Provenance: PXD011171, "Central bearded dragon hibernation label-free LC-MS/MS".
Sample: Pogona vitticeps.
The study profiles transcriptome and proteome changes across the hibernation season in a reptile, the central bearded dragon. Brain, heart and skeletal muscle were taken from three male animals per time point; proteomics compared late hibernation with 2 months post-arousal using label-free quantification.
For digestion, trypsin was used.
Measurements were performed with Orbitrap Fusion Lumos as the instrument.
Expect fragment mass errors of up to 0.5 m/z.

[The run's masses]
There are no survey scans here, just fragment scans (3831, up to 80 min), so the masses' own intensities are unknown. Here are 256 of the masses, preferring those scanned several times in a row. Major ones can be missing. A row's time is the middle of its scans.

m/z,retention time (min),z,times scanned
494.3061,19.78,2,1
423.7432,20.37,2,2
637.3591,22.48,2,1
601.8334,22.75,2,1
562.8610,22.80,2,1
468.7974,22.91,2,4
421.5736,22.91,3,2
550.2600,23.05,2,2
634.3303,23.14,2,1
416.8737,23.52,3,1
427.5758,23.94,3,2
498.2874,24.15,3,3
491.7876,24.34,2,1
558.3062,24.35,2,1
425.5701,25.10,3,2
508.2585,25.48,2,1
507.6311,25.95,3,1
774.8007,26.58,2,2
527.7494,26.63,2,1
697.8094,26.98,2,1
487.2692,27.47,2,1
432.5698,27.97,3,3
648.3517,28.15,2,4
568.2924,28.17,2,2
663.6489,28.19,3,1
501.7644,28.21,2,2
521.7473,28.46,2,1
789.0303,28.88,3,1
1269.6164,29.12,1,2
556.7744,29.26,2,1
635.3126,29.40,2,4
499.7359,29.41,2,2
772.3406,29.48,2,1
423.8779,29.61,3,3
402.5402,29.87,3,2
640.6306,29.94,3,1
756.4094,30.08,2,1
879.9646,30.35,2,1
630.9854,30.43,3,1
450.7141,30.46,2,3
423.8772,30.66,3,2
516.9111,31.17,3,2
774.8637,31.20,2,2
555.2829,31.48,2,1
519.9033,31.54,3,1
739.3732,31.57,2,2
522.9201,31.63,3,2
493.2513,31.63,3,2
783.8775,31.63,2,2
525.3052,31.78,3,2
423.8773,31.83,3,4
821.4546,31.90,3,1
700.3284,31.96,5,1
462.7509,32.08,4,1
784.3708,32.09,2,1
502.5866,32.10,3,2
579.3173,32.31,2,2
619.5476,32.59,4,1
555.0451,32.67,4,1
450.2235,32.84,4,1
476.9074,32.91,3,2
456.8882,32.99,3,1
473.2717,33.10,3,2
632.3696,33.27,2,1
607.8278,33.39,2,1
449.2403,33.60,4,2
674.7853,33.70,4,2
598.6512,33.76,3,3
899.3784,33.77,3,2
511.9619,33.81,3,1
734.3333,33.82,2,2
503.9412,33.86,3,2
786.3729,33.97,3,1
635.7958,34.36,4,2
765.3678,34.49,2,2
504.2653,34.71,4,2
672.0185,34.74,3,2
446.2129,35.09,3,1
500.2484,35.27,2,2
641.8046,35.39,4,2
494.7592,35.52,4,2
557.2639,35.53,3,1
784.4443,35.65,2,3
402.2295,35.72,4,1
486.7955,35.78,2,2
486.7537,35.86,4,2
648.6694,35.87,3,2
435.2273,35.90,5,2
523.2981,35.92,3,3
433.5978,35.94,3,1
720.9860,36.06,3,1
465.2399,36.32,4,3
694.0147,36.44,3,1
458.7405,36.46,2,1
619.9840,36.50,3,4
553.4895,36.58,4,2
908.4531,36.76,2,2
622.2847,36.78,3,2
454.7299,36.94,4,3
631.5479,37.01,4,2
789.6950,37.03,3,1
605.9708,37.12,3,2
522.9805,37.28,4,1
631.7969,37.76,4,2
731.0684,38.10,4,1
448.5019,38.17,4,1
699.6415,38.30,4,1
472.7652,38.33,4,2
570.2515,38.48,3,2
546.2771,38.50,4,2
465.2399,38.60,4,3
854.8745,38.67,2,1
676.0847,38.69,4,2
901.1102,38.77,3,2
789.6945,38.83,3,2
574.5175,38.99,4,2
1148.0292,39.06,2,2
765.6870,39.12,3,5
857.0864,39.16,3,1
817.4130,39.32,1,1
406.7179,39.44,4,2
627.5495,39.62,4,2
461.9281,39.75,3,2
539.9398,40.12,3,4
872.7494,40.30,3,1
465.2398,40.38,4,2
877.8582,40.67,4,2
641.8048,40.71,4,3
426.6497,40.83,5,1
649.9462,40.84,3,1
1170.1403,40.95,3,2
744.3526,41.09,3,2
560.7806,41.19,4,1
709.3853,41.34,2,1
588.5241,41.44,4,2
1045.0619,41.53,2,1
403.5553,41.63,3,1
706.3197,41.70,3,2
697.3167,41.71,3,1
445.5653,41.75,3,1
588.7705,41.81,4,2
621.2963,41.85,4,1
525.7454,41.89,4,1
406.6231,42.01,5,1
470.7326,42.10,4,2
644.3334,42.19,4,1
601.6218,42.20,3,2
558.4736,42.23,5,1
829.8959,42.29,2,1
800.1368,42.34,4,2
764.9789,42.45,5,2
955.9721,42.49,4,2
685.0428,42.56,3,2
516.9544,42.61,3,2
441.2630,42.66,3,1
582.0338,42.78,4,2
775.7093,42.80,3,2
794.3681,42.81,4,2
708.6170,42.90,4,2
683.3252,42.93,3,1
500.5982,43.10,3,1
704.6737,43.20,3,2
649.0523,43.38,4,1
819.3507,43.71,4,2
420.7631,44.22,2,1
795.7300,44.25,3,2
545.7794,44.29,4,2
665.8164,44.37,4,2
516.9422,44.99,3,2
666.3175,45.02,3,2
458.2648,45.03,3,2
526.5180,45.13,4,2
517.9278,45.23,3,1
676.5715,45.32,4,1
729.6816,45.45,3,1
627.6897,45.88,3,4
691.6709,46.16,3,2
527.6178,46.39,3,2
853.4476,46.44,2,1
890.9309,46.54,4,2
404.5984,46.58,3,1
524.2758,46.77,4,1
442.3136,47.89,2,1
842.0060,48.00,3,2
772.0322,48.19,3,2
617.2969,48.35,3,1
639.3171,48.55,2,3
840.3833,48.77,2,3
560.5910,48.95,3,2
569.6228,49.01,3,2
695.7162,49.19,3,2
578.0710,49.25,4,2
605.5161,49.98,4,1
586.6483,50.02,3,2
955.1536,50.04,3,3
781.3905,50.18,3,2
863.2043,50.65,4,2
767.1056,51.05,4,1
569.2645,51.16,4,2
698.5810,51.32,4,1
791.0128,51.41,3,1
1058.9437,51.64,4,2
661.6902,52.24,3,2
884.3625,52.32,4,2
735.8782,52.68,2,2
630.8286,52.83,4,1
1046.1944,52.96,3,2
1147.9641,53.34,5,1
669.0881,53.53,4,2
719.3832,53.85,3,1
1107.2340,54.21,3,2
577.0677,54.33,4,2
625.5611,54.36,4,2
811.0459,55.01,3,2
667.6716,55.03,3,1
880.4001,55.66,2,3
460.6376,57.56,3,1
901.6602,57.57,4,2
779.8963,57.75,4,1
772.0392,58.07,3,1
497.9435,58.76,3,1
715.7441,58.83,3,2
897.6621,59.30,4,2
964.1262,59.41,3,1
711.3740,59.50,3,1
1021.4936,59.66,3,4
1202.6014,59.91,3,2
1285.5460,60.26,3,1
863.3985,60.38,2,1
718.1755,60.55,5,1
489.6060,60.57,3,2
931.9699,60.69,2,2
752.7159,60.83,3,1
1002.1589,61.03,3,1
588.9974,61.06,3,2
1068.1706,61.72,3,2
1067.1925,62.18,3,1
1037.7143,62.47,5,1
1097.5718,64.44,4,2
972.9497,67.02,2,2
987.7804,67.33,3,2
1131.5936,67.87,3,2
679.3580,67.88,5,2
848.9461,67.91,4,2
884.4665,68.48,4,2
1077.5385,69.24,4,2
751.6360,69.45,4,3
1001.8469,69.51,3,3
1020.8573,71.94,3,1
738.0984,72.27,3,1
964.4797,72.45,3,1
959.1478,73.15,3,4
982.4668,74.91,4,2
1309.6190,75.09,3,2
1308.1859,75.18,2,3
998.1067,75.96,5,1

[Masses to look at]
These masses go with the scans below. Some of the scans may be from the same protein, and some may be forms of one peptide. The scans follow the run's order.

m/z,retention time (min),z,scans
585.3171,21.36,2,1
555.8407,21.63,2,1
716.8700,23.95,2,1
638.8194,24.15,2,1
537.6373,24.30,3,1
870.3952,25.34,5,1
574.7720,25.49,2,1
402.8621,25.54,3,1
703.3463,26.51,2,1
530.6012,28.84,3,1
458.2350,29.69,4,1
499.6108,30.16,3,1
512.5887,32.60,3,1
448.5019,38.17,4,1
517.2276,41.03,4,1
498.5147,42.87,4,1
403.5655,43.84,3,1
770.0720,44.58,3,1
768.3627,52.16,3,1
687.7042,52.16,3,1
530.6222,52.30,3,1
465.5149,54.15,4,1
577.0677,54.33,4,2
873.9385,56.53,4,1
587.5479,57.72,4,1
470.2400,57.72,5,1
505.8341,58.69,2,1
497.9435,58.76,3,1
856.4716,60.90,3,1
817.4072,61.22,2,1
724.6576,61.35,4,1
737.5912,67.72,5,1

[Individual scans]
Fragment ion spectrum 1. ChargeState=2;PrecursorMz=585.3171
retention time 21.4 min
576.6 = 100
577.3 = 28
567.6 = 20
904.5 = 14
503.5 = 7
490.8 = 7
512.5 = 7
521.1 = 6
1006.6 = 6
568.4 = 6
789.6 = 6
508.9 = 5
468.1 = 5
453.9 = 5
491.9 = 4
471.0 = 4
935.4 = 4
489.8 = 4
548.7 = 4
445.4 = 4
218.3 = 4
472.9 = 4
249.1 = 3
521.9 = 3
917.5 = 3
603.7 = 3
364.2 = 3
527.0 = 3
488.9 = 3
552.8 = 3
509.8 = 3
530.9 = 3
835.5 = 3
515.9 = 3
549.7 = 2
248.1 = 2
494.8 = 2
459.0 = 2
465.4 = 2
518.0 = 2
Best hit: QHDTKDKVAK (secure, 98%)
Source protein: Histone H1-like (LOC110081856, A0A6J0U403)
What each peak is: 218.3 is y2, 248.1 is b2-H2O, 249.1 is b2-NH3, 364.2 is b3-NH3, 445.4 is y4, 465.4 is b4-NH3, 576.6 is prec-H2O^2+, 789.6 is y7, 835.5 is b7-H2O, 904.5 is y8, 935.4 is b8-NH3, 1006.6 is b9-NH3

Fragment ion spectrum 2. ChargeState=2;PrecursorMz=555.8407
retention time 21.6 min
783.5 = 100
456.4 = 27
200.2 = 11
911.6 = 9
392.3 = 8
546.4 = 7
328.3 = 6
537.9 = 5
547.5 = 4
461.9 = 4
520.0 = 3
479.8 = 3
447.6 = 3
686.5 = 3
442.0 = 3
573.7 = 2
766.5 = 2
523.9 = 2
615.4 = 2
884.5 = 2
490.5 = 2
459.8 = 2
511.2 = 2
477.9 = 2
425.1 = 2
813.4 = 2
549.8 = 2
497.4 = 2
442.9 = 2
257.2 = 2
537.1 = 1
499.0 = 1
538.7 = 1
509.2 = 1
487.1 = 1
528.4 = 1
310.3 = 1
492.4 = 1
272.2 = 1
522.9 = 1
Best hit: AKKPAGASKPR (secure, 99%)
Source protein: Histone H1-like (LOC110081856, A0A6J0U403)
What each peak is: 200.2 is b2, 272.2 is y2, 328.3 is b3, 392.3 is y8^2+, 456.4 is y9^2+, 615.4 is y6, 686.5 is y7, 766.5 is y8-NH3, 783.5 is y8, 911.6 is y9

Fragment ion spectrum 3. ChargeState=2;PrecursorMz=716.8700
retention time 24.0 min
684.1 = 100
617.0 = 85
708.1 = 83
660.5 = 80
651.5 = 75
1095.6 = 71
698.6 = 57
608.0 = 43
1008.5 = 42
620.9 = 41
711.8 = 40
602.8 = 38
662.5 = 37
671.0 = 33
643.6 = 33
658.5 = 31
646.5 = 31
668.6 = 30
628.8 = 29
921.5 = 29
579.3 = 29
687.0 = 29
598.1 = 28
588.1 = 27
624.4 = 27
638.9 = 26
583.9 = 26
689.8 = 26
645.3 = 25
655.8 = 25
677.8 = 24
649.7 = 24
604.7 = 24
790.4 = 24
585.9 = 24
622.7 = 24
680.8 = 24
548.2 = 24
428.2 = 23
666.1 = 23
Best hit: ISHSSMQGSSKKR (secure, 99%)
Source protein: Lamin isoform X1 (LMNA, A0ABM5F3T8)
What each peak is: 548.2 is y10^2+, 617.0 is y11^2+, 660.5 is y12^2+, 662.5 is y6, 708.1 is prec-H2O^2+, 790.4 is y7, 921.5 is y8, 1008.5 is y9, 1095.6 is y10

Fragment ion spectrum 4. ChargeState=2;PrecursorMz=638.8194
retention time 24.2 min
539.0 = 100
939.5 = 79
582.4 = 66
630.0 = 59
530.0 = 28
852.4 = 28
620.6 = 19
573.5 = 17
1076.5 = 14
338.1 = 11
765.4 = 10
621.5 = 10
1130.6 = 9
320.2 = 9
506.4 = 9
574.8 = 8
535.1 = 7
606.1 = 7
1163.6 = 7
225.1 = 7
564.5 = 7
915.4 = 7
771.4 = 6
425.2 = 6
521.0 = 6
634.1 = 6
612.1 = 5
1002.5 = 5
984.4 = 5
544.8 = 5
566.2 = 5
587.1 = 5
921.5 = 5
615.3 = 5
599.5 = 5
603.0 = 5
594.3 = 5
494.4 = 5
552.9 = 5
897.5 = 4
Relative to scan 3, the neutral mass is about 156.10 Da lighter. Moved by the same mass, divided by the ion's charge: scan 3's y6 to 506.4 (y5 here), y8 to 765.4 (y7 here), y9 to 852.4 (y8 here), y10 to 939.5 (y9 here), y11^2+ to 539.0 (y10^2+ here).
Best hit: ISHSSMQGSSKK (secure, 99%)
Source protein: Lamin isoform X1 (LMNA, A0ABM5F3T8)
What each peak is: 320.2 is b3-H2O, 338.1 is b3, 425.2 is b4, 494.4 is b5-H2O, 506.4 is y5, 530.0 is y10-H2O^2+, 539.0 is y10^2+, 573.5 is y11-H2O^2+, 582.4 is y11^2+, 615.3 is a6, 630.0 is prec-H2O^2+, 765.4 is y7, 771.4 is b7, 852.4 is y8, 897.5 is b9-H2O, 915.4 is b9, 921.5 is y9-H2O, 939.5 is y9, 984.4 is b10-H2O, 1002.5 is b10, 1076.5 is y10, 1130.6 is b11, 1163.6 is y11

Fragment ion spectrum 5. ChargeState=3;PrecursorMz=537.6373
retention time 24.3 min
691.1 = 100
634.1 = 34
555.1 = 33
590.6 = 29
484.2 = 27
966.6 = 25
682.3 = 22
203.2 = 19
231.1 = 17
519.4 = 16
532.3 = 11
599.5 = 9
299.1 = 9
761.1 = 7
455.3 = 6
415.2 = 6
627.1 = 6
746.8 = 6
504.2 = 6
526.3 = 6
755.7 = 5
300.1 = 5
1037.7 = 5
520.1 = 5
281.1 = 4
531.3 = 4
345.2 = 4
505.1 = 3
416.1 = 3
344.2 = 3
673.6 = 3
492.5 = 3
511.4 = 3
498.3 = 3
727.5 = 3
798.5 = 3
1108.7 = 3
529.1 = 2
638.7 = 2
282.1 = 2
Best hit: TENSAAAPAAKPKRAK (secure, 99%)
Source protein: Histone H1.0 (H1-0, A0A6J0T411)
What each peak is: 203.2 is a2, 231.1 is b2, 345.2 is b3, 415.2 is b4-NH3, 484.2 is y9^2+, 504.2 is y15^3+, 519.4 is y10^2+, 555.1 is y11^2+, 590.6 is y12^2+, 599.5 is y5, 634.1 is y13^2+, 682.3 is y14-H2O^2+ or y14-NH3^2+, 691.1 is y14^2+, 727.5 is y6, 755.7 is y15^2+, 798.5 is y7, 966.6 is y9, 1037.7 is y10, 1108.7 is y11

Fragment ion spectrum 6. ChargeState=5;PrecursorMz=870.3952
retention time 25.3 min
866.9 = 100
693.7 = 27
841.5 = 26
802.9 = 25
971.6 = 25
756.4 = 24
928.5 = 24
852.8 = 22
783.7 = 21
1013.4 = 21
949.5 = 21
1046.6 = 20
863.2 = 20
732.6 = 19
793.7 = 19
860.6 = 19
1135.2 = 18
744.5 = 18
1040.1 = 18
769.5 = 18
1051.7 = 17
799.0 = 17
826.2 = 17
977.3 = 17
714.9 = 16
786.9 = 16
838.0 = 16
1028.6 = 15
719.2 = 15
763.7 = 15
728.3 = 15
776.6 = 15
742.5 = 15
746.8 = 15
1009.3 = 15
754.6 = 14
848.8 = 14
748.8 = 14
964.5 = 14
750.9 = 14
Best hit: SGPGQQHHQSQQQHHSSQQHHSSLSQQHQQQQQGSGGEK (uncertain, 60%)
Source protein: Splicing factor, proline- and glutamine-rich isoform X1 (SFPQ, A0A6J0UV14), if the peptide is right
What each peak is: 714.9 is b13^2+, 866.9 is prec-H2O^5+, 1040.1 is y19^2+, 1046.6 is y10

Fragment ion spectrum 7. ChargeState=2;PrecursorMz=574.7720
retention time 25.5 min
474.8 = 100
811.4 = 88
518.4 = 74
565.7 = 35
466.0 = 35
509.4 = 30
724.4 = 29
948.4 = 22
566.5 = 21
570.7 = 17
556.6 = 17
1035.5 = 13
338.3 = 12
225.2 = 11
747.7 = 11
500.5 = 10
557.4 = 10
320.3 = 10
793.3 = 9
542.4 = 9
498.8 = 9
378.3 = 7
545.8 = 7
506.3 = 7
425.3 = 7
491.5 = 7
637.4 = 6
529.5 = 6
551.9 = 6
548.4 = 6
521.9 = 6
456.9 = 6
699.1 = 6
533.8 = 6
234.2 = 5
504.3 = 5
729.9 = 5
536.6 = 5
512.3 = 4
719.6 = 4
Against scan 4, the neutral mass is about 128.09 Da lighter. The peaks in common include scan 4's b3 and b4. Moved by the same mass: scan 4's y5 to 378.3 (y4 here), y7 to 637.4 (y6 here), y8 to 724.4 (y7 here), y9 to 811.4 (y8 here), y10 to 948.4 (y9 here).
Best hit: ISHSSMQGSSK (secure, 99%)
Source protein: Lamin isoform X1 (LMNA, A0ABM5F3T8)
What each peak is: 234.2 is y2, 320.3 is b3-H2O, 338.3 is b3, 378.3 is y4, 425.3 is b4, 466.0 is y9-H2O^2+, 474.8 is y9^2+, 506.3 is y5, 509.4 is y10-H2O^2+, 512.3 is b5, 518.4 is y10^2+, 565.7 is prec-H2O^2+, 637.4 is y6, 724.4 is y7, 793.3 is y8-H2O, 811.4 is y8, 948.4 is y9, 1035.5 is y10

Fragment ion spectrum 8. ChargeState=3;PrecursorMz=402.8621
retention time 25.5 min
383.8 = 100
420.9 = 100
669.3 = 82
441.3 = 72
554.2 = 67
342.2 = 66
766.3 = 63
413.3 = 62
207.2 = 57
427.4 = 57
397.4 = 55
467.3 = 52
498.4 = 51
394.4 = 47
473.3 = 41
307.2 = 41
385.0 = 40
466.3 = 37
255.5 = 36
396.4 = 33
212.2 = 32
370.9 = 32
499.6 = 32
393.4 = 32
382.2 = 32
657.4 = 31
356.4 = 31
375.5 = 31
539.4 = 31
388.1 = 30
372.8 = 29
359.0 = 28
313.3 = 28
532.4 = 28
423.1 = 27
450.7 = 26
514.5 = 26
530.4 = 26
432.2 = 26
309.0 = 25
Best hit: GRKVPDSC(+57.02)C(+57.02)K (secure, 99%)
Source protein: Tetraspanin (CD151, A0A6J0STU9)
What each peak is: 307.2 is y2, 342.2 is b3, 370.9 is b7^2+, 383.8 is y6^2+, 441.3 is b4, 450.7 is b8^2+, 467.3 is y3, 554.2 is y4, 669.3 is y5, 766.3 is y6

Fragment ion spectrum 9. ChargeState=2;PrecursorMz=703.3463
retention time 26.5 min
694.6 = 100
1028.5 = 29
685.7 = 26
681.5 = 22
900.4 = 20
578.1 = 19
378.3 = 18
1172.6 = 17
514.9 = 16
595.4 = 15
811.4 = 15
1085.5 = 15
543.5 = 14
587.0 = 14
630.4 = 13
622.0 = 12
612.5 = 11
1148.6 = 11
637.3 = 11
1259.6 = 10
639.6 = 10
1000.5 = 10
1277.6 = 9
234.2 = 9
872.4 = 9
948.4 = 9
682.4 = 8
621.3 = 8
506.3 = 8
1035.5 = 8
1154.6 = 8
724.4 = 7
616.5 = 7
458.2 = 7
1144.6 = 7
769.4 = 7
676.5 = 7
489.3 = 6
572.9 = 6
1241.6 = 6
Relative to scan 7, this peptide measures about 257.15 Da heavier. Shared peaks include scan 7's y2, y4, y5, y6, y7, y8, y9 and y10. Shifted by that mass: scan 7's b3 to 595.4 (b5 here), b5 to 769.4 (b7 here).
Best hit: TRISHSSMQGSSK (secure, 99%)
Source protein: Lamin isoform X1 (LMNA, A0ABM5F3T8)
What each peak is: 234.2 is y2, 378.3 is y4, 458.2 is b4, 489.3 is y5-NH3, 506.3 is y5, 514.9 is b9^2+, 543.5 is b10^2+, 587.0 is b11^2+, 595.4 is b5, 630.4 is b12^2+, 637.3 is y6, 694.6 is prec-H2O^2+, 724.4 is y7, 769.4 is b7, 811.4 is y8, 872.4 is a8, 900.4 is b8, 948.4 is y9, 1000.5 is a9, 1028.5 is b9, 1035.5 is y10, 1085.5 is b10, 1144.6 is a11, 1148.6 is y11, 1154.6 is b11-H2O, 1172.6 is b11, 1241.6 is b12-H2O, 1259.6 is b12

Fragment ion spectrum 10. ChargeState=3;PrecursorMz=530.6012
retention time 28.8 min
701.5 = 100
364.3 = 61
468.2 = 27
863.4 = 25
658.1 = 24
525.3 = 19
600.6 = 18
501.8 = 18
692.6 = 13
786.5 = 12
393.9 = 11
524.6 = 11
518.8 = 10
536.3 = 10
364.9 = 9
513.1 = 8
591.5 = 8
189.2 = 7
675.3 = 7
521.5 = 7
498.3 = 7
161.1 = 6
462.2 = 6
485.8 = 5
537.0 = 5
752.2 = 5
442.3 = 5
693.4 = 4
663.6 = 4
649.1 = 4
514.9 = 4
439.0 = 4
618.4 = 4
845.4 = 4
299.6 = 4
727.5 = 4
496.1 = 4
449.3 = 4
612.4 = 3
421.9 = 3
Best hit: STSDQTKDERPIGR (secure, 99%)
Source protein: Synemin (SYNM, A0ABM5EWV9)
What each peak is: 161.1 is a2, 189.2 is b2, 364.3 is y6^2+, 421.9 is y7^2+, 442.3 is y4, 468.2 is y12^3+, 485.8 is y8^2+, 501.8 is y13^3+, 536.3 is y9^2+, 600.6 is y10^2+, 658.1 is y11^2+, 692.6 is y12-H2O^2+, 701.5 is y12^2+, 727.5 is y6, 752.2 is y13^2+, 845.4 is b8-H2O, 863.4 is b8

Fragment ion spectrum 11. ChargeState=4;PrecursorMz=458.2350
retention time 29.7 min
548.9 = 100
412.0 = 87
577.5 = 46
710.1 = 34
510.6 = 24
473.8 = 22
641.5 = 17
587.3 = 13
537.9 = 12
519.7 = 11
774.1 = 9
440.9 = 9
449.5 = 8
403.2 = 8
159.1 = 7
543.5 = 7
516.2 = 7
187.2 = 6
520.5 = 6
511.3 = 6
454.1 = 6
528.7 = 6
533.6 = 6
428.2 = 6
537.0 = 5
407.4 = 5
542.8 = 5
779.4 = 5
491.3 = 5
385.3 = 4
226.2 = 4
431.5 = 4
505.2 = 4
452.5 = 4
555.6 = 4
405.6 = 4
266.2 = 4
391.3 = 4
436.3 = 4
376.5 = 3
Best hit: ADPQHKPHRQMLSER (secure, 98%)
Source protein: Atypical kinase COQ8A, mitochondrial (COQ8A, A0A6J0UWB3)
What each peak is: 412.0 is b4, 473.8 is y11^3+, 519.7 is y8-H2O^2+, 528.7 is y8^2+, 548.9 is b5 or y13^3+, 577.5 is y9^2+, 641.5 is y10^2+, 710.1 is y11^2+, 774.1 is b7 or y12^2+

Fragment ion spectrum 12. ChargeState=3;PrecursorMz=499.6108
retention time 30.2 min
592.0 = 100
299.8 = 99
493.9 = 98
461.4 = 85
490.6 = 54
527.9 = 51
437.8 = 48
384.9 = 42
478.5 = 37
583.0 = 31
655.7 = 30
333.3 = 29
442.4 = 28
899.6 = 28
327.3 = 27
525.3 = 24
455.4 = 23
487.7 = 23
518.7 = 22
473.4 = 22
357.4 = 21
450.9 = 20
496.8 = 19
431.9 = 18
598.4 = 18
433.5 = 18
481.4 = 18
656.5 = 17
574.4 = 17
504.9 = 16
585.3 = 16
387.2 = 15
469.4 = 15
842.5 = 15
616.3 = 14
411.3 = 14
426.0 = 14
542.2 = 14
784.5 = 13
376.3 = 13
Best hit: no peptide assigned

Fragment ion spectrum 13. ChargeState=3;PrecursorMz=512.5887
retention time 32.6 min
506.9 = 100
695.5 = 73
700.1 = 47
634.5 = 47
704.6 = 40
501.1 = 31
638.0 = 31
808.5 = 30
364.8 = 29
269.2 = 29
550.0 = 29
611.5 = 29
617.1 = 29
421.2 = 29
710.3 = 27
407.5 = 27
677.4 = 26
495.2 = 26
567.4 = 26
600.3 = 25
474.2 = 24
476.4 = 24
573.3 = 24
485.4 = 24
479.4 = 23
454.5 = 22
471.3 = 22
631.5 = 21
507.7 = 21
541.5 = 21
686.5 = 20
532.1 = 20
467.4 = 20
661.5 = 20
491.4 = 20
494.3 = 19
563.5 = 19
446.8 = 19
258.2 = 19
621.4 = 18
Best hit: HMSDKEIQEYKK (secure, 99%)
Source protein: Translation initiation factor IF-3, mitochondrial (MTIF3, A0A6J0TDG8)
What each peak is: 269.2 is b2, 364.8 is b6^2+, 421.2 is b7^2+ or y3-NH3, 471.3 is b4, 485.4 is b8^2+, 506.9 is prec-H2O^3+, 550.0 is b9^2+, 567.4 is y4, 631.5 is b10^2+, 634.5 is y10^2+, 677.4 is y5-H2O, 686.5 is b11-H2O^2+, 695.5 is y5, 700.1 is y11^2+, 808.5 is y6

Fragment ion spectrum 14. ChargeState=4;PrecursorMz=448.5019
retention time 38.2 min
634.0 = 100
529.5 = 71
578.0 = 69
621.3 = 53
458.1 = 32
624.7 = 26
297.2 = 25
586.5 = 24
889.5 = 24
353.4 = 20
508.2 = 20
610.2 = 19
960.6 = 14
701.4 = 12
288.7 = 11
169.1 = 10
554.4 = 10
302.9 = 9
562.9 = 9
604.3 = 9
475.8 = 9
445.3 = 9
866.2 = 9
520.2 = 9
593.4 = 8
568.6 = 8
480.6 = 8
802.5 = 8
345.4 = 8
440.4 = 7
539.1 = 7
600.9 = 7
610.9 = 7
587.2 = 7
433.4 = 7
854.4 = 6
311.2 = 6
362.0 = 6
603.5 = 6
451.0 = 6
Best hit: GAHQNIIPASTGAAKAVGK (secure, 99%)
Source protein: Glyceraldehyde-3-phosphate dehydrogenase (GAPDHS, A0A6J0V3V3)
What each peak is: 297.2 is y10^3+, 311.2 is b6^2+, 353.4 is y12^3+, 445.3 is y10^2+, 480.6 is y11^2+, 508.2 is b5, 529.5 is y12^2+, 593.4 is a6, 600.9 is b13-H2O^2+, 604.3 is b6-NH3, 610.2 is b13^2+, 621.3 is b6, 701.4 is y8, 802.5 is y9, 889.5 is y10, 960.6 is y11

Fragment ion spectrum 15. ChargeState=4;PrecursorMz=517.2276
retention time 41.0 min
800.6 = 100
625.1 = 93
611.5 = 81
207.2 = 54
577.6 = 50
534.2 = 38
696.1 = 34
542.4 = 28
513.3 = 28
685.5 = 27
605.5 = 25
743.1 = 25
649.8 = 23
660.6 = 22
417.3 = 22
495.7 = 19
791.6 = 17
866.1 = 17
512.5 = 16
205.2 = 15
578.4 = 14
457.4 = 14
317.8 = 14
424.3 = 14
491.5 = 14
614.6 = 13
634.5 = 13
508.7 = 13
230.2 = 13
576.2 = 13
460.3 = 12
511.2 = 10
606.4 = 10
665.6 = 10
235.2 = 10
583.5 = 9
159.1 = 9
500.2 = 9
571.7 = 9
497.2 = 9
Best hit: SFTMDDASKYNGDTDRSR (secure, 99%)
Source protein: LIM domain only protein 7 isoform X1 (LMO7, A0A6J0SS07)
What each peak is: 207.2 is a2, 235.2 is b2, 317.8 is y5^2+, 457.4 is y12^3+, 495.7 is y13^3+, 534.2 is y14^3+, 542.4 is y9^2+, 577.6 is y15^3+, 611.5 is y16^3+, 634.5 is y5, 649.8 is y11^2+, 660.6 is y17^3+, 685.5 is y12^2+, 743.1 is y13^2+, 800.6 is y14^2+, 866.1 is y15^2+

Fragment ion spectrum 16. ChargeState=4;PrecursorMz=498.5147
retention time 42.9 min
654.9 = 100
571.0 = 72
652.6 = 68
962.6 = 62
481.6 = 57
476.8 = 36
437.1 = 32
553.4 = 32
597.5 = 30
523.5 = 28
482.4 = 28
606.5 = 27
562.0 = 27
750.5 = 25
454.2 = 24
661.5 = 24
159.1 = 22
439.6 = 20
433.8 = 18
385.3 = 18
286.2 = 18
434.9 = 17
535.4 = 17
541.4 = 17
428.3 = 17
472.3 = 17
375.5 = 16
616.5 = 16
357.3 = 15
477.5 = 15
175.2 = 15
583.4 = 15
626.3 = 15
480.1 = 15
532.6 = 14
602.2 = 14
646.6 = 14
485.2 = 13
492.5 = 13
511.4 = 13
Best hit: LGDVVSVQAC(+57.02)PDVKYGKR (secure, 99%)
Source protein: vesicle-fusing ATPase (LOC110082643, A0ABM5FM00)
What each peak is: 175.2 is y1, 286.2 is b3, 357.3 is a4, 385.3 is b4, 523.5 is y4, 562.0 is y9^2+, 597.5 is y10^2+, 606.5 is b17^3+, 661.5 is y11^2+, 750.5 is y6, 962.6 is y8

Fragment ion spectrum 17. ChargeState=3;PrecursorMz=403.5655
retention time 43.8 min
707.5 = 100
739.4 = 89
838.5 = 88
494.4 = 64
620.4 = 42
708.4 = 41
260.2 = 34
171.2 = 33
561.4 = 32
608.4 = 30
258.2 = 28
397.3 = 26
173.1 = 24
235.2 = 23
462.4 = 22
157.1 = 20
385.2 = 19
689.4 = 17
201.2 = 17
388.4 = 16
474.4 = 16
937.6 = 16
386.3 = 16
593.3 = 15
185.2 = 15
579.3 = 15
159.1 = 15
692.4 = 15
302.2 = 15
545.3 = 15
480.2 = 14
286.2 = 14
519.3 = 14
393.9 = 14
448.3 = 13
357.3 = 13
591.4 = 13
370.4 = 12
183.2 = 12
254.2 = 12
Best hit: LSAVVMNPHIK (secure, 99%)
Source protein: Oligomycin sensitivity conferral protein (ATP5PO, A0ABM5FXS5)
What each peak is: 173.1 is a2, 183.2 is b2-H2O, 201.2 is b2, 254.2 is b3-H2O, 260.2 is y2, 370.4 is y6^2+, 397.3 is y3, 494.4 is y4, 591.4 is y5-NH3, 608.4 is y5, 739.4 is y6, 838.5 is y7, 937.6 is y8

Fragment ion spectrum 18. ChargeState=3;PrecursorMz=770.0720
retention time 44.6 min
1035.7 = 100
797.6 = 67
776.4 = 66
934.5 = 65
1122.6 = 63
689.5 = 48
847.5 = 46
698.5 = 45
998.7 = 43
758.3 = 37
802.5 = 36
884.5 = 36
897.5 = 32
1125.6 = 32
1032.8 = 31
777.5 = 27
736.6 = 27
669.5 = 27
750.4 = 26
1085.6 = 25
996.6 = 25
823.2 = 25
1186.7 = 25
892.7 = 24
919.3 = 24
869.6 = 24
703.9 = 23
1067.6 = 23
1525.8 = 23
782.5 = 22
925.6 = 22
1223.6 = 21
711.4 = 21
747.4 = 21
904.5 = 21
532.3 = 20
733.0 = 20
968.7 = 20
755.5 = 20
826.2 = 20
Best hit: LREISVVSNSTSTSASPSTLSGK (secure, 99%)
Source protein: Phosphatidylinositol-binding clathrin assembly protein-like isoform X1 (LOC110074281, A0ABM5EWE8)
What each peak is: 689.5 is y7, 698.5 is b6, 703.9 is y15-H2O^2+, 747.4 is y16-H2O^2+, 776.4 is y8, 777.5 is y8 13C, 797.6 is b7, 847.5 is y9, 884.5 is b8, 934.5 is y10, 998.7 is b9, 1035.7 is y11, 1067.6 is b10-H2O, 1085.6 is b10, 1122.6 is y12, 1186.7 is b11, 1223.6 is y13

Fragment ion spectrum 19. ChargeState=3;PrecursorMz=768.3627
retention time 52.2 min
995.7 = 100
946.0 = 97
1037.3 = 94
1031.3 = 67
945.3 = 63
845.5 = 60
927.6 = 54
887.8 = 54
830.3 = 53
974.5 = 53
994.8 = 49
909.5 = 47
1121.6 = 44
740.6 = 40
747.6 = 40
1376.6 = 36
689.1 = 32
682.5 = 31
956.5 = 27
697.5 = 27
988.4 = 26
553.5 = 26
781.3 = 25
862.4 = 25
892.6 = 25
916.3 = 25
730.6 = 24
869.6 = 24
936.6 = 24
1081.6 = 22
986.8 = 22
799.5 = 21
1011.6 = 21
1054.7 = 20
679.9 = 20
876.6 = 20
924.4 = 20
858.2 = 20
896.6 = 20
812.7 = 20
Best hit: ETPPRFAQPGTFEYEYSQR (secure, 99%)
Source protein: Splicing factor, proline- and glutamine-rich isoform X1 (SFPQ, A0A6J0UV14)
What each peak is: 679.9 is y11-H2O^2+, 682.5 is y5, 689.1 is y11^2+, 799.5 is b7, 845.5 is y6, 909.5 is b8-H2O, 927.6 is b8, 956.5 is y7-H2O, 974.5 is y7, 988.4 is y16^2+, 1037.3 is y17^2+, 1081.6 is b10, 1121.6 is y8, 1376.6 is y11

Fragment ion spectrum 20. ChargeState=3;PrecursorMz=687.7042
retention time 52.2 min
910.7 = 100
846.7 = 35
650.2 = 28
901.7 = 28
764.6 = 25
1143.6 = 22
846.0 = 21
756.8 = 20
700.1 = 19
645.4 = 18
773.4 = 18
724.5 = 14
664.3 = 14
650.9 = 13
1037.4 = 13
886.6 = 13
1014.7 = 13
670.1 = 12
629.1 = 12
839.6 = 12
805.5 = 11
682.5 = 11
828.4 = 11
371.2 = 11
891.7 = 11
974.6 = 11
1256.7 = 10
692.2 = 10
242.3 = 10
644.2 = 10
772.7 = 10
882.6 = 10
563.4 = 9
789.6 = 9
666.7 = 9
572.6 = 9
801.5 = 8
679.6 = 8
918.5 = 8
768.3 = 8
Best hit: LKEYEAAIEQLKNEQVR (secure, 99%)
Source protein: ATPase family AAA domain-containing protein 3A (ATAD3A, A0ABM5EKP7)
What each peak is: 242.3 is b2, 371.2 is b3, 563.4 is y9-H2O^2+, 572.6 is y9^2+, 629.1 is y10^2+, 645.4 is y5, 650.2 is y16^3+, 664.3 is y11^2+, 700.1 is y12^2+ or b12-H2O^2+, 764.6 is y13^2+, 773.4 is y6, 805.5 is b7, 846.0 is y14^2+, 886.6 is y7, 901.7 is y15-H2O^2+, 910.7 is y15^2+, 918.5 is b8, 974.6 is y16^2+, 1014.7 is y8, 1143.6 is y9, 1256.7 is y10

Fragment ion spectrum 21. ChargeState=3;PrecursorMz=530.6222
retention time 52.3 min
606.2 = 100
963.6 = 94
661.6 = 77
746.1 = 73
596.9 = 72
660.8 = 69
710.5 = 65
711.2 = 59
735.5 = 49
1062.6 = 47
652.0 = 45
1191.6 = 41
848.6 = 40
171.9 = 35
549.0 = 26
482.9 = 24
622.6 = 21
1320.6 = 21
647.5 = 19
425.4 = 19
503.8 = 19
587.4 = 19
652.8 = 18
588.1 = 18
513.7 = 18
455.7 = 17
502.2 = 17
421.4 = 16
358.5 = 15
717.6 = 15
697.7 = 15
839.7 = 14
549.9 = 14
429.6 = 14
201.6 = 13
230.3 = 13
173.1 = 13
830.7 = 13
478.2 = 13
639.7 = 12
Best hit: VAVEEVDLEGKFVR (secure, 99%)
Source protein: Lamin isoform X1 (LMNA, A0ABM5F3T8)
What each peak is: 421.4 is y3, 587.4 is y10-H2O^2+, 606.2 is y5, 652.0 is y11-H2O^2+, 660.8 is y11^2+, 710.5 is y12^2+, 735.5 is y6, 746.1 is y13^2+, 848.6 is y7, 963.6 is y8, 1062.6 is y9, 1191.6 is y10, 1320.6 is y11

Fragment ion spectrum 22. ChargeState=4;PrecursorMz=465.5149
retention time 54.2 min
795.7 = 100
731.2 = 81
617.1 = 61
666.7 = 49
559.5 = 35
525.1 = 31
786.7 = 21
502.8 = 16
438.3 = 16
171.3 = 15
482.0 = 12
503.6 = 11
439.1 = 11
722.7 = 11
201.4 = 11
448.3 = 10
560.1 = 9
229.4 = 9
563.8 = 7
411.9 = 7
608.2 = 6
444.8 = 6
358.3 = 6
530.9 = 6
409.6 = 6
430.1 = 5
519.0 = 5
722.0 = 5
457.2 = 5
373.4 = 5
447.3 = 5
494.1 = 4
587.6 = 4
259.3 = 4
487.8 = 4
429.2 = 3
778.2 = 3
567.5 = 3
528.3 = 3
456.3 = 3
Best hit: VAVEEVDLEGKFVRLR (secure, 99%)
Source protein: Lamin isoform X1 (LMNA, A0ABM5F3T8)
What each peak is: 171.3 is b2, 438.3 is y7^2+, 502.8 is y8^2+, 528.3 is b5, 559.5 is y9^2+, 617.1 is y10^2+, 666.7 is y11^2+, 731.2 is y12^2+, 786.7 is b14^2+ or y13-H2O^2+, 795.7 is y13^2+

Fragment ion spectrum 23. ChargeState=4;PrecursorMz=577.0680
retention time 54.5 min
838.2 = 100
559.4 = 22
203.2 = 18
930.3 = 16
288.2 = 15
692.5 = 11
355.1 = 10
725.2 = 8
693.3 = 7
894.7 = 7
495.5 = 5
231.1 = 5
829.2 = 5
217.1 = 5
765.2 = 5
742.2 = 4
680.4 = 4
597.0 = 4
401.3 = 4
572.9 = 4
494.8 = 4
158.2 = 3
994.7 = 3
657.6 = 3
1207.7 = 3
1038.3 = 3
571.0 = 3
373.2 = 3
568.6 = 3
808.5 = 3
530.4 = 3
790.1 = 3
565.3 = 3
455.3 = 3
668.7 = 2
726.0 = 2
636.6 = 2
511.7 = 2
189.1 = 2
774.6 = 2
Best hit: no peptide assigned

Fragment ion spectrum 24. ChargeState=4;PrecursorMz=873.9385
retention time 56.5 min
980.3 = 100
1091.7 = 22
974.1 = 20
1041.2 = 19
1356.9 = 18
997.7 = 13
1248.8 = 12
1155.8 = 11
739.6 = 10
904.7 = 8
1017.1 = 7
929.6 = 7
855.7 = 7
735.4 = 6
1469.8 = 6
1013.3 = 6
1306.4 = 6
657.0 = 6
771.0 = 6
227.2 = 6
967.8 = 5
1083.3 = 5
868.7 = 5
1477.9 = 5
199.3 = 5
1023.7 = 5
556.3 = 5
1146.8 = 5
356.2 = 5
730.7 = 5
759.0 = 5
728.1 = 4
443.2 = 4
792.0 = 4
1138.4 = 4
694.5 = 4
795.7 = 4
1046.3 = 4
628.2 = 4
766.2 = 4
Best hit: LLEAEPQTDWQTSGETTQPLKFSIKETVC(+57.02)R (probable, 90%)
Source protein: Vipericidin (LOC110082605, A0A6J0U7I6)
What each peak is: 199.3 is a2, 227.2 is b2, 356.2 is b3, 556.3 is b5, 694.5 is y18^3+, 739.6 is y12^2+, 771.0 is y20^3+, 904.7 is y15^2+, 974.1 is y25-H2O^3+, 997.7 is y17^2+ or b9, 1041.2 is y18^2+, 1091.7 is y19^2+, 1146.8 is y20-H2O^2+, 1155.8 is y20^2+, 1248.8 is y21^2+, 1306.4 is y22^2+, 1356.9 is y23^2+, 1477.9 is y12

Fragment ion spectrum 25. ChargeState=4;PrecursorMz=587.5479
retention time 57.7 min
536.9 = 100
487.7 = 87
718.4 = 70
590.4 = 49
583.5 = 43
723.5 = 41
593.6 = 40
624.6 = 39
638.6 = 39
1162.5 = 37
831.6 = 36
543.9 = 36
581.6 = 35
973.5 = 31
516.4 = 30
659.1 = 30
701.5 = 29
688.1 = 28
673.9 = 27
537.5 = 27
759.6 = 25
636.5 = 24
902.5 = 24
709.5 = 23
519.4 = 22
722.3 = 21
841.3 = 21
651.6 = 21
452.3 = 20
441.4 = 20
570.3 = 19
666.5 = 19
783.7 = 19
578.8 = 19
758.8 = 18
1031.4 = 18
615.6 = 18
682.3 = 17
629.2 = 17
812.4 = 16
Best hit: STDHPKYSDMIVAAIQAEKSR (secure, 99%)
Source protein: Histone H1.0 (H1-0, A0A6J0T411)
What each peak is: 441.4 is b4, 516.4 is b9^2+, 519.4 is y4, 536.9 is y10^2+, 543.9 is b15^3+, 581.6 is b10^2+, 583.5 is prec-H2O^4+, 590.4 is y5, 593.6 is y11^2+, 636.5 is y17^3+, 638.6 is b11^2+, 659.1 is y12^2+, 666.5 is b6, 682.3 is y18^3+, 688.1 is b12^2+, 718.4 is y6, 723.5 is b13^2+, 758.8 is b14^2+, 812.4 is b7-NH3, 831.6 is y7, 902.5 is y8, 973.5 is y9, 1031.4 is b9, 1162.5 is b10

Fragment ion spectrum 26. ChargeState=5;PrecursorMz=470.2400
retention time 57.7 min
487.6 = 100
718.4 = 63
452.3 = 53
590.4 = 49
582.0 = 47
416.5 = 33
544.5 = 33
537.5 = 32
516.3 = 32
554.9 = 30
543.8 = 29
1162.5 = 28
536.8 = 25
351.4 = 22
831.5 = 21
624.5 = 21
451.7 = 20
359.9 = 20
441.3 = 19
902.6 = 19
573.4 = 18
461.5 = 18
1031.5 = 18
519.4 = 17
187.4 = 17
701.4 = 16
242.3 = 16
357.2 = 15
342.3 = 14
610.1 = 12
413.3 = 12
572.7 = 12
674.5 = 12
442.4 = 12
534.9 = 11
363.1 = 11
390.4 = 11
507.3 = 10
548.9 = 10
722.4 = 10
Same neutral mass as scan 25, in a different charge state and at about the same time. The peaks in common include scan 25's b10, b10^2+, y4, y5, y6, y7, y8 and y10^2+.
Best hit: STDHPKYSDMIVAAIQAEKSR (secure, 99%)
Source protein: Histone H1.0 (H1-0, A0A6J0T411)
What each peak is: 359.9 is y6^2+, 390.4 is y3, 416.5 is y7^2+, 441.3 is b4, 487.6 is y9^2+, 507.3 is y14^3+ or b9-H2O^2+, 516.3 is b9^2+, 519.4 is y4, 536.8 is y10^2+, 572.7 is b10-H2O^2+, 582.0 is b10^2+, 590.4 is y5, 701.4 is y6-NH3, 718.4 is y6, 831.5 is y7, 902.6 is y8, 1031.5 is b9, 1162.5 is b10

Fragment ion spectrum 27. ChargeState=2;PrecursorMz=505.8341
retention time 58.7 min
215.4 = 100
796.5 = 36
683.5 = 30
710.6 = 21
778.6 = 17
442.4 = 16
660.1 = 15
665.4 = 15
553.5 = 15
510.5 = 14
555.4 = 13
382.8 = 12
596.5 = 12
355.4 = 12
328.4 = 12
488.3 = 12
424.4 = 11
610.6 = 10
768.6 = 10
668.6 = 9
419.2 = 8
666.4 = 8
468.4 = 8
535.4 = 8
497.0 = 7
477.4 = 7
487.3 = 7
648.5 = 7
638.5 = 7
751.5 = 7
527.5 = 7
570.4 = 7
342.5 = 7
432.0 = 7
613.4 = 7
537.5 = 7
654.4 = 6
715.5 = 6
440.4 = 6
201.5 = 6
Best hit: LSKIIQLPV (secure, 99%)
Source protein: Oligomycin sensitivity conferral protein (ATP5PO, A0ABM5FXS5)
What each peak is: 215.4 is y2, 328.4 is y3, 424.4 is b4-H2O, 442.4 is b4, 497.0 is prec-H2O^2+, 527.5 is a5, 537.5 is b5-H2O, 555.4 is b5, 665.4 is b6-H2O or y6-NH3, 683.5 is b6, 778.6 is b7-H2O, 796.5 is b7

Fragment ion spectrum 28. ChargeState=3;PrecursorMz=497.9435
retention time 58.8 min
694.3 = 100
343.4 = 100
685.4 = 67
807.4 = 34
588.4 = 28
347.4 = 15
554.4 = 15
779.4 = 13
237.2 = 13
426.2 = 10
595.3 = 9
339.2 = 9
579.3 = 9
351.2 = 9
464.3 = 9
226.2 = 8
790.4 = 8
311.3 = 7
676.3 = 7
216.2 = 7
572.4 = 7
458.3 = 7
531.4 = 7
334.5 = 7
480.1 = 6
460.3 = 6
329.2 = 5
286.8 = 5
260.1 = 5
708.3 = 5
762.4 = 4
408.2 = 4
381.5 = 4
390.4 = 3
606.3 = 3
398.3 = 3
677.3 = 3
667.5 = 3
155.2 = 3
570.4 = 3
Best hit: NFTTDDLLVRIGK (secure, 99%)
Source protein: Prothrombin (F2, A0A6J0U649)
What each peak is: 237.2 is y4^2+, 286.8 is y5^2+, 343.4 is y6^2+, 464.3 is b4, 554.4 is y5-H2O, 572.4 is y5, 579.3 is b5, 588.4 is b10^2+, 676.3 is b6-H2O, 685.4 is y6, 694.3 is b6, 779.4 is a7, 790.4 is b7-NH3, 807.4 is b7

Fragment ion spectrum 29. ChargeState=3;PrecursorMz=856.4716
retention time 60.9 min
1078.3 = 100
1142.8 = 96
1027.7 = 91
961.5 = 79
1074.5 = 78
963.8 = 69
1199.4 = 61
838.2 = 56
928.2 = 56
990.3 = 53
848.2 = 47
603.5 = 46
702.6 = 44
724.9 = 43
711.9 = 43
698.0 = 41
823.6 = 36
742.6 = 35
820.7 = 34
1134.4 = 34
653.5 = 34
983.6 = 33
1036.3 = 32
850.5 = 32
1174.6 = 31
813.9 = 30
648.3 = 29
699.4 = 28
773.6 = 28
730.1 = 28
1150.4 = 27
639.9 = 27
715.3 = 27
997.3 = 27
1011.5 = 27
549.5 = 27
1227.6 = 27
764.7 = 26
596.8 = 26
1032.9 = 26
Best hit: AVLETQAGQLRQVVLGSDVPTMVR (secure, 99%)
Source protein: Atypical kinase COQ8A, mitochondrial (COQ8A, A0A6J0UWB3)
What each peak is: 603.5 is y5, 648.3 is b12^2+, 698.0 is b13^2+, 702.6 is y6, 928.2 is y17^2+, 961.5 is y9, 963.8 is y18^2+, 1011.5 is b10, 1027.7 is y19^2+, 1074.5 is y10, 1078.3 is y20^2+, 1142.8 is y21^2+, 1199.4 is y22^2+

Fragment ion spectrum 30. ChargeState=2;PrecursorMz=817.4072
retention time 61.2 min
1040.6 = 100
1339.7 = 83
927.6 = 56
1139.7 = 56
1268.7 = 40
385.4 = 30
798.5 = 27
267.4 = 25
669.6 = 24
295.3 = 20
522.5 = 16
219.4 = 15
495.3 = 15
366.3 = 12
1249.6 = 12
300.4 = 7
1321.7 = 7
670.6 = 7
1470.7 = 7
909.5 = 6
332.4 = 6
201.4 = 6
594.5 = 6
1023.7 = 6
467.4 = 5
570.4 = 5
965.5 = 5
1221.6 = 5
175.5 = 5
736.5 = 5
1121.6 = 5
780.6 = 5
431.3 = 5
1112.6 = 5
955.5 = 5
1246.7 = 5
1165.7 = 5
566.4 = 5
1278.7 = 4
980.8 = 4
Best hit: YMAEVLEEFHPIR (secure, 99%)
Source protein: NADH dehydrogenase [ubiquinone] 1 subunit C2 (NDUFC2, A0A6J0V4Y8)
What each peak is: 175.5 is y1, 267.4 is a2, 295.3 is b2, 366.3 is b3, 385.4 is y3, 467.4 is a4, 495.3 is b4, 522.5 is y4, 566.4 is a5, 570.4 is y9^2+, 594.5 is b5, 669.6 is y5, 780.6 is y6-H2O, 798.5 is y6, 909.5 is y7-H2O, 927.6 is y7, 965.5 is b8, 1023.7 is y8-NH3, 1040.6 is y8, 1112.6 is b9, 1121.6 is y9-H2O, 1139.7 is y9, 1221.6 is a10, 1249.6 is b10, 1268.7 is y10, 1321.7 is y11-H2O, 1339.7 is y11, 1470.7 is y12

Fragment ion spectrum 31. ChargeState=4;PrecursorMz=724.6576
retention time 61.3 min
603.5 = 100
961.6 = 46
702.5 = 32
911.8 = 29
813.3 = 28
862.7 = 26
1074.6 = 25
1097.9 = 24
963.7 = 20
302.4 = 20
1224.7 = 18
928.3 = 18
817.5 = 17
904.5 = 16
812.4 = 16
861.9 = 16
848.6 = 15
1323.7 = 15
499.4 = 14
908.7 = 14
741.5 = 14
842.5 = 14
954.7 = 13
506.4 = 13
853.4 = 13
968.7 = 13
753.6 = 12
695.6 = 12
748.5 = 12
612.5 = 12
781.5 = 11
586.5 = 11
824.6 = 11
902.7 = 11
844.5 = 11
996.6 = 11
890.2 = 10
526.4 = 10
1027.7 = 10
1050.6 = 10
Against scan 29, the neutral mass is about 328.21 Da heavier. Shared peaks include that scan's y5, y6, y9, y10, y18^2+ and y19^2+. Shifted by that mass, divided by the ion's charge: that scan's b12^2+ to 812.4 (b15^2+ here).
Best hit: LSKAVLETQAGQLRQVVLGSDVPTMVR (secure, 99%)
Source protein: Atypical kinase COQ8A, mitochondrial (COQ8A, A0A6J0UWB3)
What each peak is: 302.4 is y5^2+, 499.4 is b5, 506.4 is y4, 586.5 is y5-NH3, 603.5 is y5, 612.5 is b6, 702.5 is y6, 741.5 is b7, 748.5 is b14^2+, 812.4 is b15^2+, 817.5 is y7, 824.6 is b8-H2O, 842.5 is b8, 902.7 is b17-H2O^2+, 904.5 is y8, 911.8 is b17^2+, 928.3 is y17^2+ or y26^3+, 954.7 is y18-H2O^2+, 961.6 is y9, 963.7 is y18^2+, 996.6 is b19^2+, 1027.7 is y19^2+, 1074.6 is y10, 1097.9 is b21^2+

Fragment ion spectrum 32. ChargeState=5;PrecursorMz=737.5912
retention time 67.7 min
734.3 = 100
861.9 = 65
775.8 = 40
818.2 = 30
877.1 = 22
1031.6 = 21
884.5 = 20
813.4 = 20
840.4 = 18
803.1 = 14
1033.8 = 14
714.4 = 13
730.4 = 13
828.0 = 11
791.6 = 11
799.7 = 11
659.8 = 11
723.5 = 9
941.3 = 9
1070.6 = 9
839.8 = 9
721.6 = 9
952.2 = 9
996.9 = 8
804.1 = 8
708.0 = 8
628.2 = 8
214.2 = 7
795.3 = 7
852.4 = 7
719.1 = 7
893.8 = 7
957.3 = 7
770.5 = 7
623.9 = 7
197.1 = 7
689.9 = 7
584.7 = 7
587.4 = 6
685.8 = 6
Best hit: QLSSGISEIRQTSETWKVALDVSHFAPEELVVK (probable, 90%)
Source protein: Heat shock protein beta-1 (HSPB1, A0A6J0UIY8)
What each peak is: 214.2 is a2, 584.7 is y10^2+, 587.4 is y5, 689.9 is y18^3+, 723.5 is y19^3+, 734.3 is prec-H2O^5+, 813.4 is y7, 839.8 is b23^3+, 877.1 is y16^2+, 884.5 is y8, 941.3 is y17^2+, 1031.6 is y9, 1033.8 is y27^3+ or y18^2+

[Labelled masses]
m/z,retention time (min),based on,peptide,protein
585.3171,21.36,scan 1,QHDTKDKVAK,Histone H1-like (A0A6J0U403)
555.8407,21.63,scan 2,AKKPAGASKPR,Histone H1-like (A0A6J0U403)
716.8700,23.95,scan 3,ISHSSMQGSSKKR,LMNA
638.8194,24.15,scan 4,ISHSSMQGSSKK,LMNA
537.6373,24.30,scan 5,TENSAAAPAAKPKRAK,H1-0
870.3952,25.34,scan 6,SGPGQQHHQSQQQHHSSQQHHSSLSQQHQQQQQGSGGEK (uncertain),"SFPQ, if the peptide is right"
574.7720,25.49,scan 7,ISHSSMQGSSK,LMNA
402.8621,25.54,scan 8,GRKVPDSC(+57.02)C(+57.02)K,CD151
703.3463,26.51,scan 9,TRISHSSMQGSSK,LMNA
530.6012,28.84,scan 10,STSDQTKDERPIGR,SYNM
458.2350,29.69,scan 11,ADPQHKPHRQMLSER,COQ8A
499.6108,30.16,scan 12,no label,-
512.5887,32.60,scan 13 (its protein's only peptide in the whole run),HMSDKEIQEYKK,MTIF3 (rests on one peptide)
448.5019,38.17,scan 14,GAHQNIIPASTGAAKAVGK,GAPDHS
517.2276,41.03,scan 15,SFTMDDASKYNGDTDRSR,LMO7
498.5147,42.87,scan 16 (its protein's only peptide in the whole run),LGDVVSVQAC(+57.02)PDVKYGKR,vesicle-fusing ATPase (A0ABM5FM00) (rests on one peptide)
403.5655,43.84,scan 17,LSAVVMNPHIK,ATP5PO
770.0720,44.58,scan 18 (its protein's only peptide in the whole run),LREISVVSNSTSTSASPSTLSGK,Phosphatidylinositol-binding clathrin assembly protein-like isoform X1 (A0ABM5EWE8) (rests on one peptide)
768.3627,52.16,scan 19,ETPPRFAQPGTFEYEYSQR,SFPQ
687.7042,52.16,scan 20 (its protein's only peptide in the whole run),LKEYEAAIEQLKNEQVR,ATAD3A (rests on one peptide)
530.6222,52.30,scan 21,VAVEEVDLEGKFVR,LMNA
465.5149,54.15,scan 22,VAVEEVDLEGKFVRLR,LMNA
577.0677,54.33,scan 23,no label,-
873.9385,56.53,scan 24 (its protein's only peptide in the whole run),LLEAEPQTDWQTSGETTQPLKFSIKETVC(+57.02)R,Vipericidin (A0A6J0U7I6) (rests on one peptide)
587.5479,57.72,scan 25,STDHPKYSDMIVAAIQAEKSR,H1-0
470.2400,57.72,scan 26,STDHPKYSDMIVAAIQAEKSR,H1-0
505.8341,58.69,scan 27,LSKIIQLPV,ATP5PO
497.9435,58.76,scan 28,NFTTDDLLVRIGK,Prothrombin (A0A6J0U649)
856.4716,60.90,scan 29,AVLETQAGQLRQVVLGSDVPTMVR,COQ8A
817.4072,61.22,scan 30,YMAEVLEEFHPIR,NDUFC2
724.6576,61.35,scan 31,LSKAVLETQAGQLRQVVLGSDVPTMVR,COQ8A
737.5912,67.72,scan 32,QLSSGISEIRQTSETWKVALDVSHFAPEELVVK,HSPB1

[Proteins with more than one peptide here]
- Scans 1 and 2: 2 peptides of Histone H1-like (LOC110081856, A0A6J0U403). These scans cover residues 23-33 and 111-120 of its 224 residues.
- Scans 3, 4, 7, 9, 21 and 22: 6 peptides of Lamin isoform X1 (LMNA, A0ABM5F3T8). These scans cover residues 481-495 and 516-531 of its 740 residues.
- Scans 5, 25 and 26: 2 peptides of Histone H1.0 (H1-0, A0A6J0T411). These scans cover residues 2-17 and 22-42 of its 192 residues.
- Scans 11, 29 and 31: 3 peptides of Atypical kinase COQ8A, mitochondrial (COQ8A, A0A6J0UWB3). These scans cover residues 15-41 and 187-201 of its 649 residues.
- Scans 17 and 27: 2 peptides of Oligomycin sensitivity conferral protein (ATP5PO, A0ABM5FXS5). These scans cover residues 72-82 and 203-211 of its 211 residues.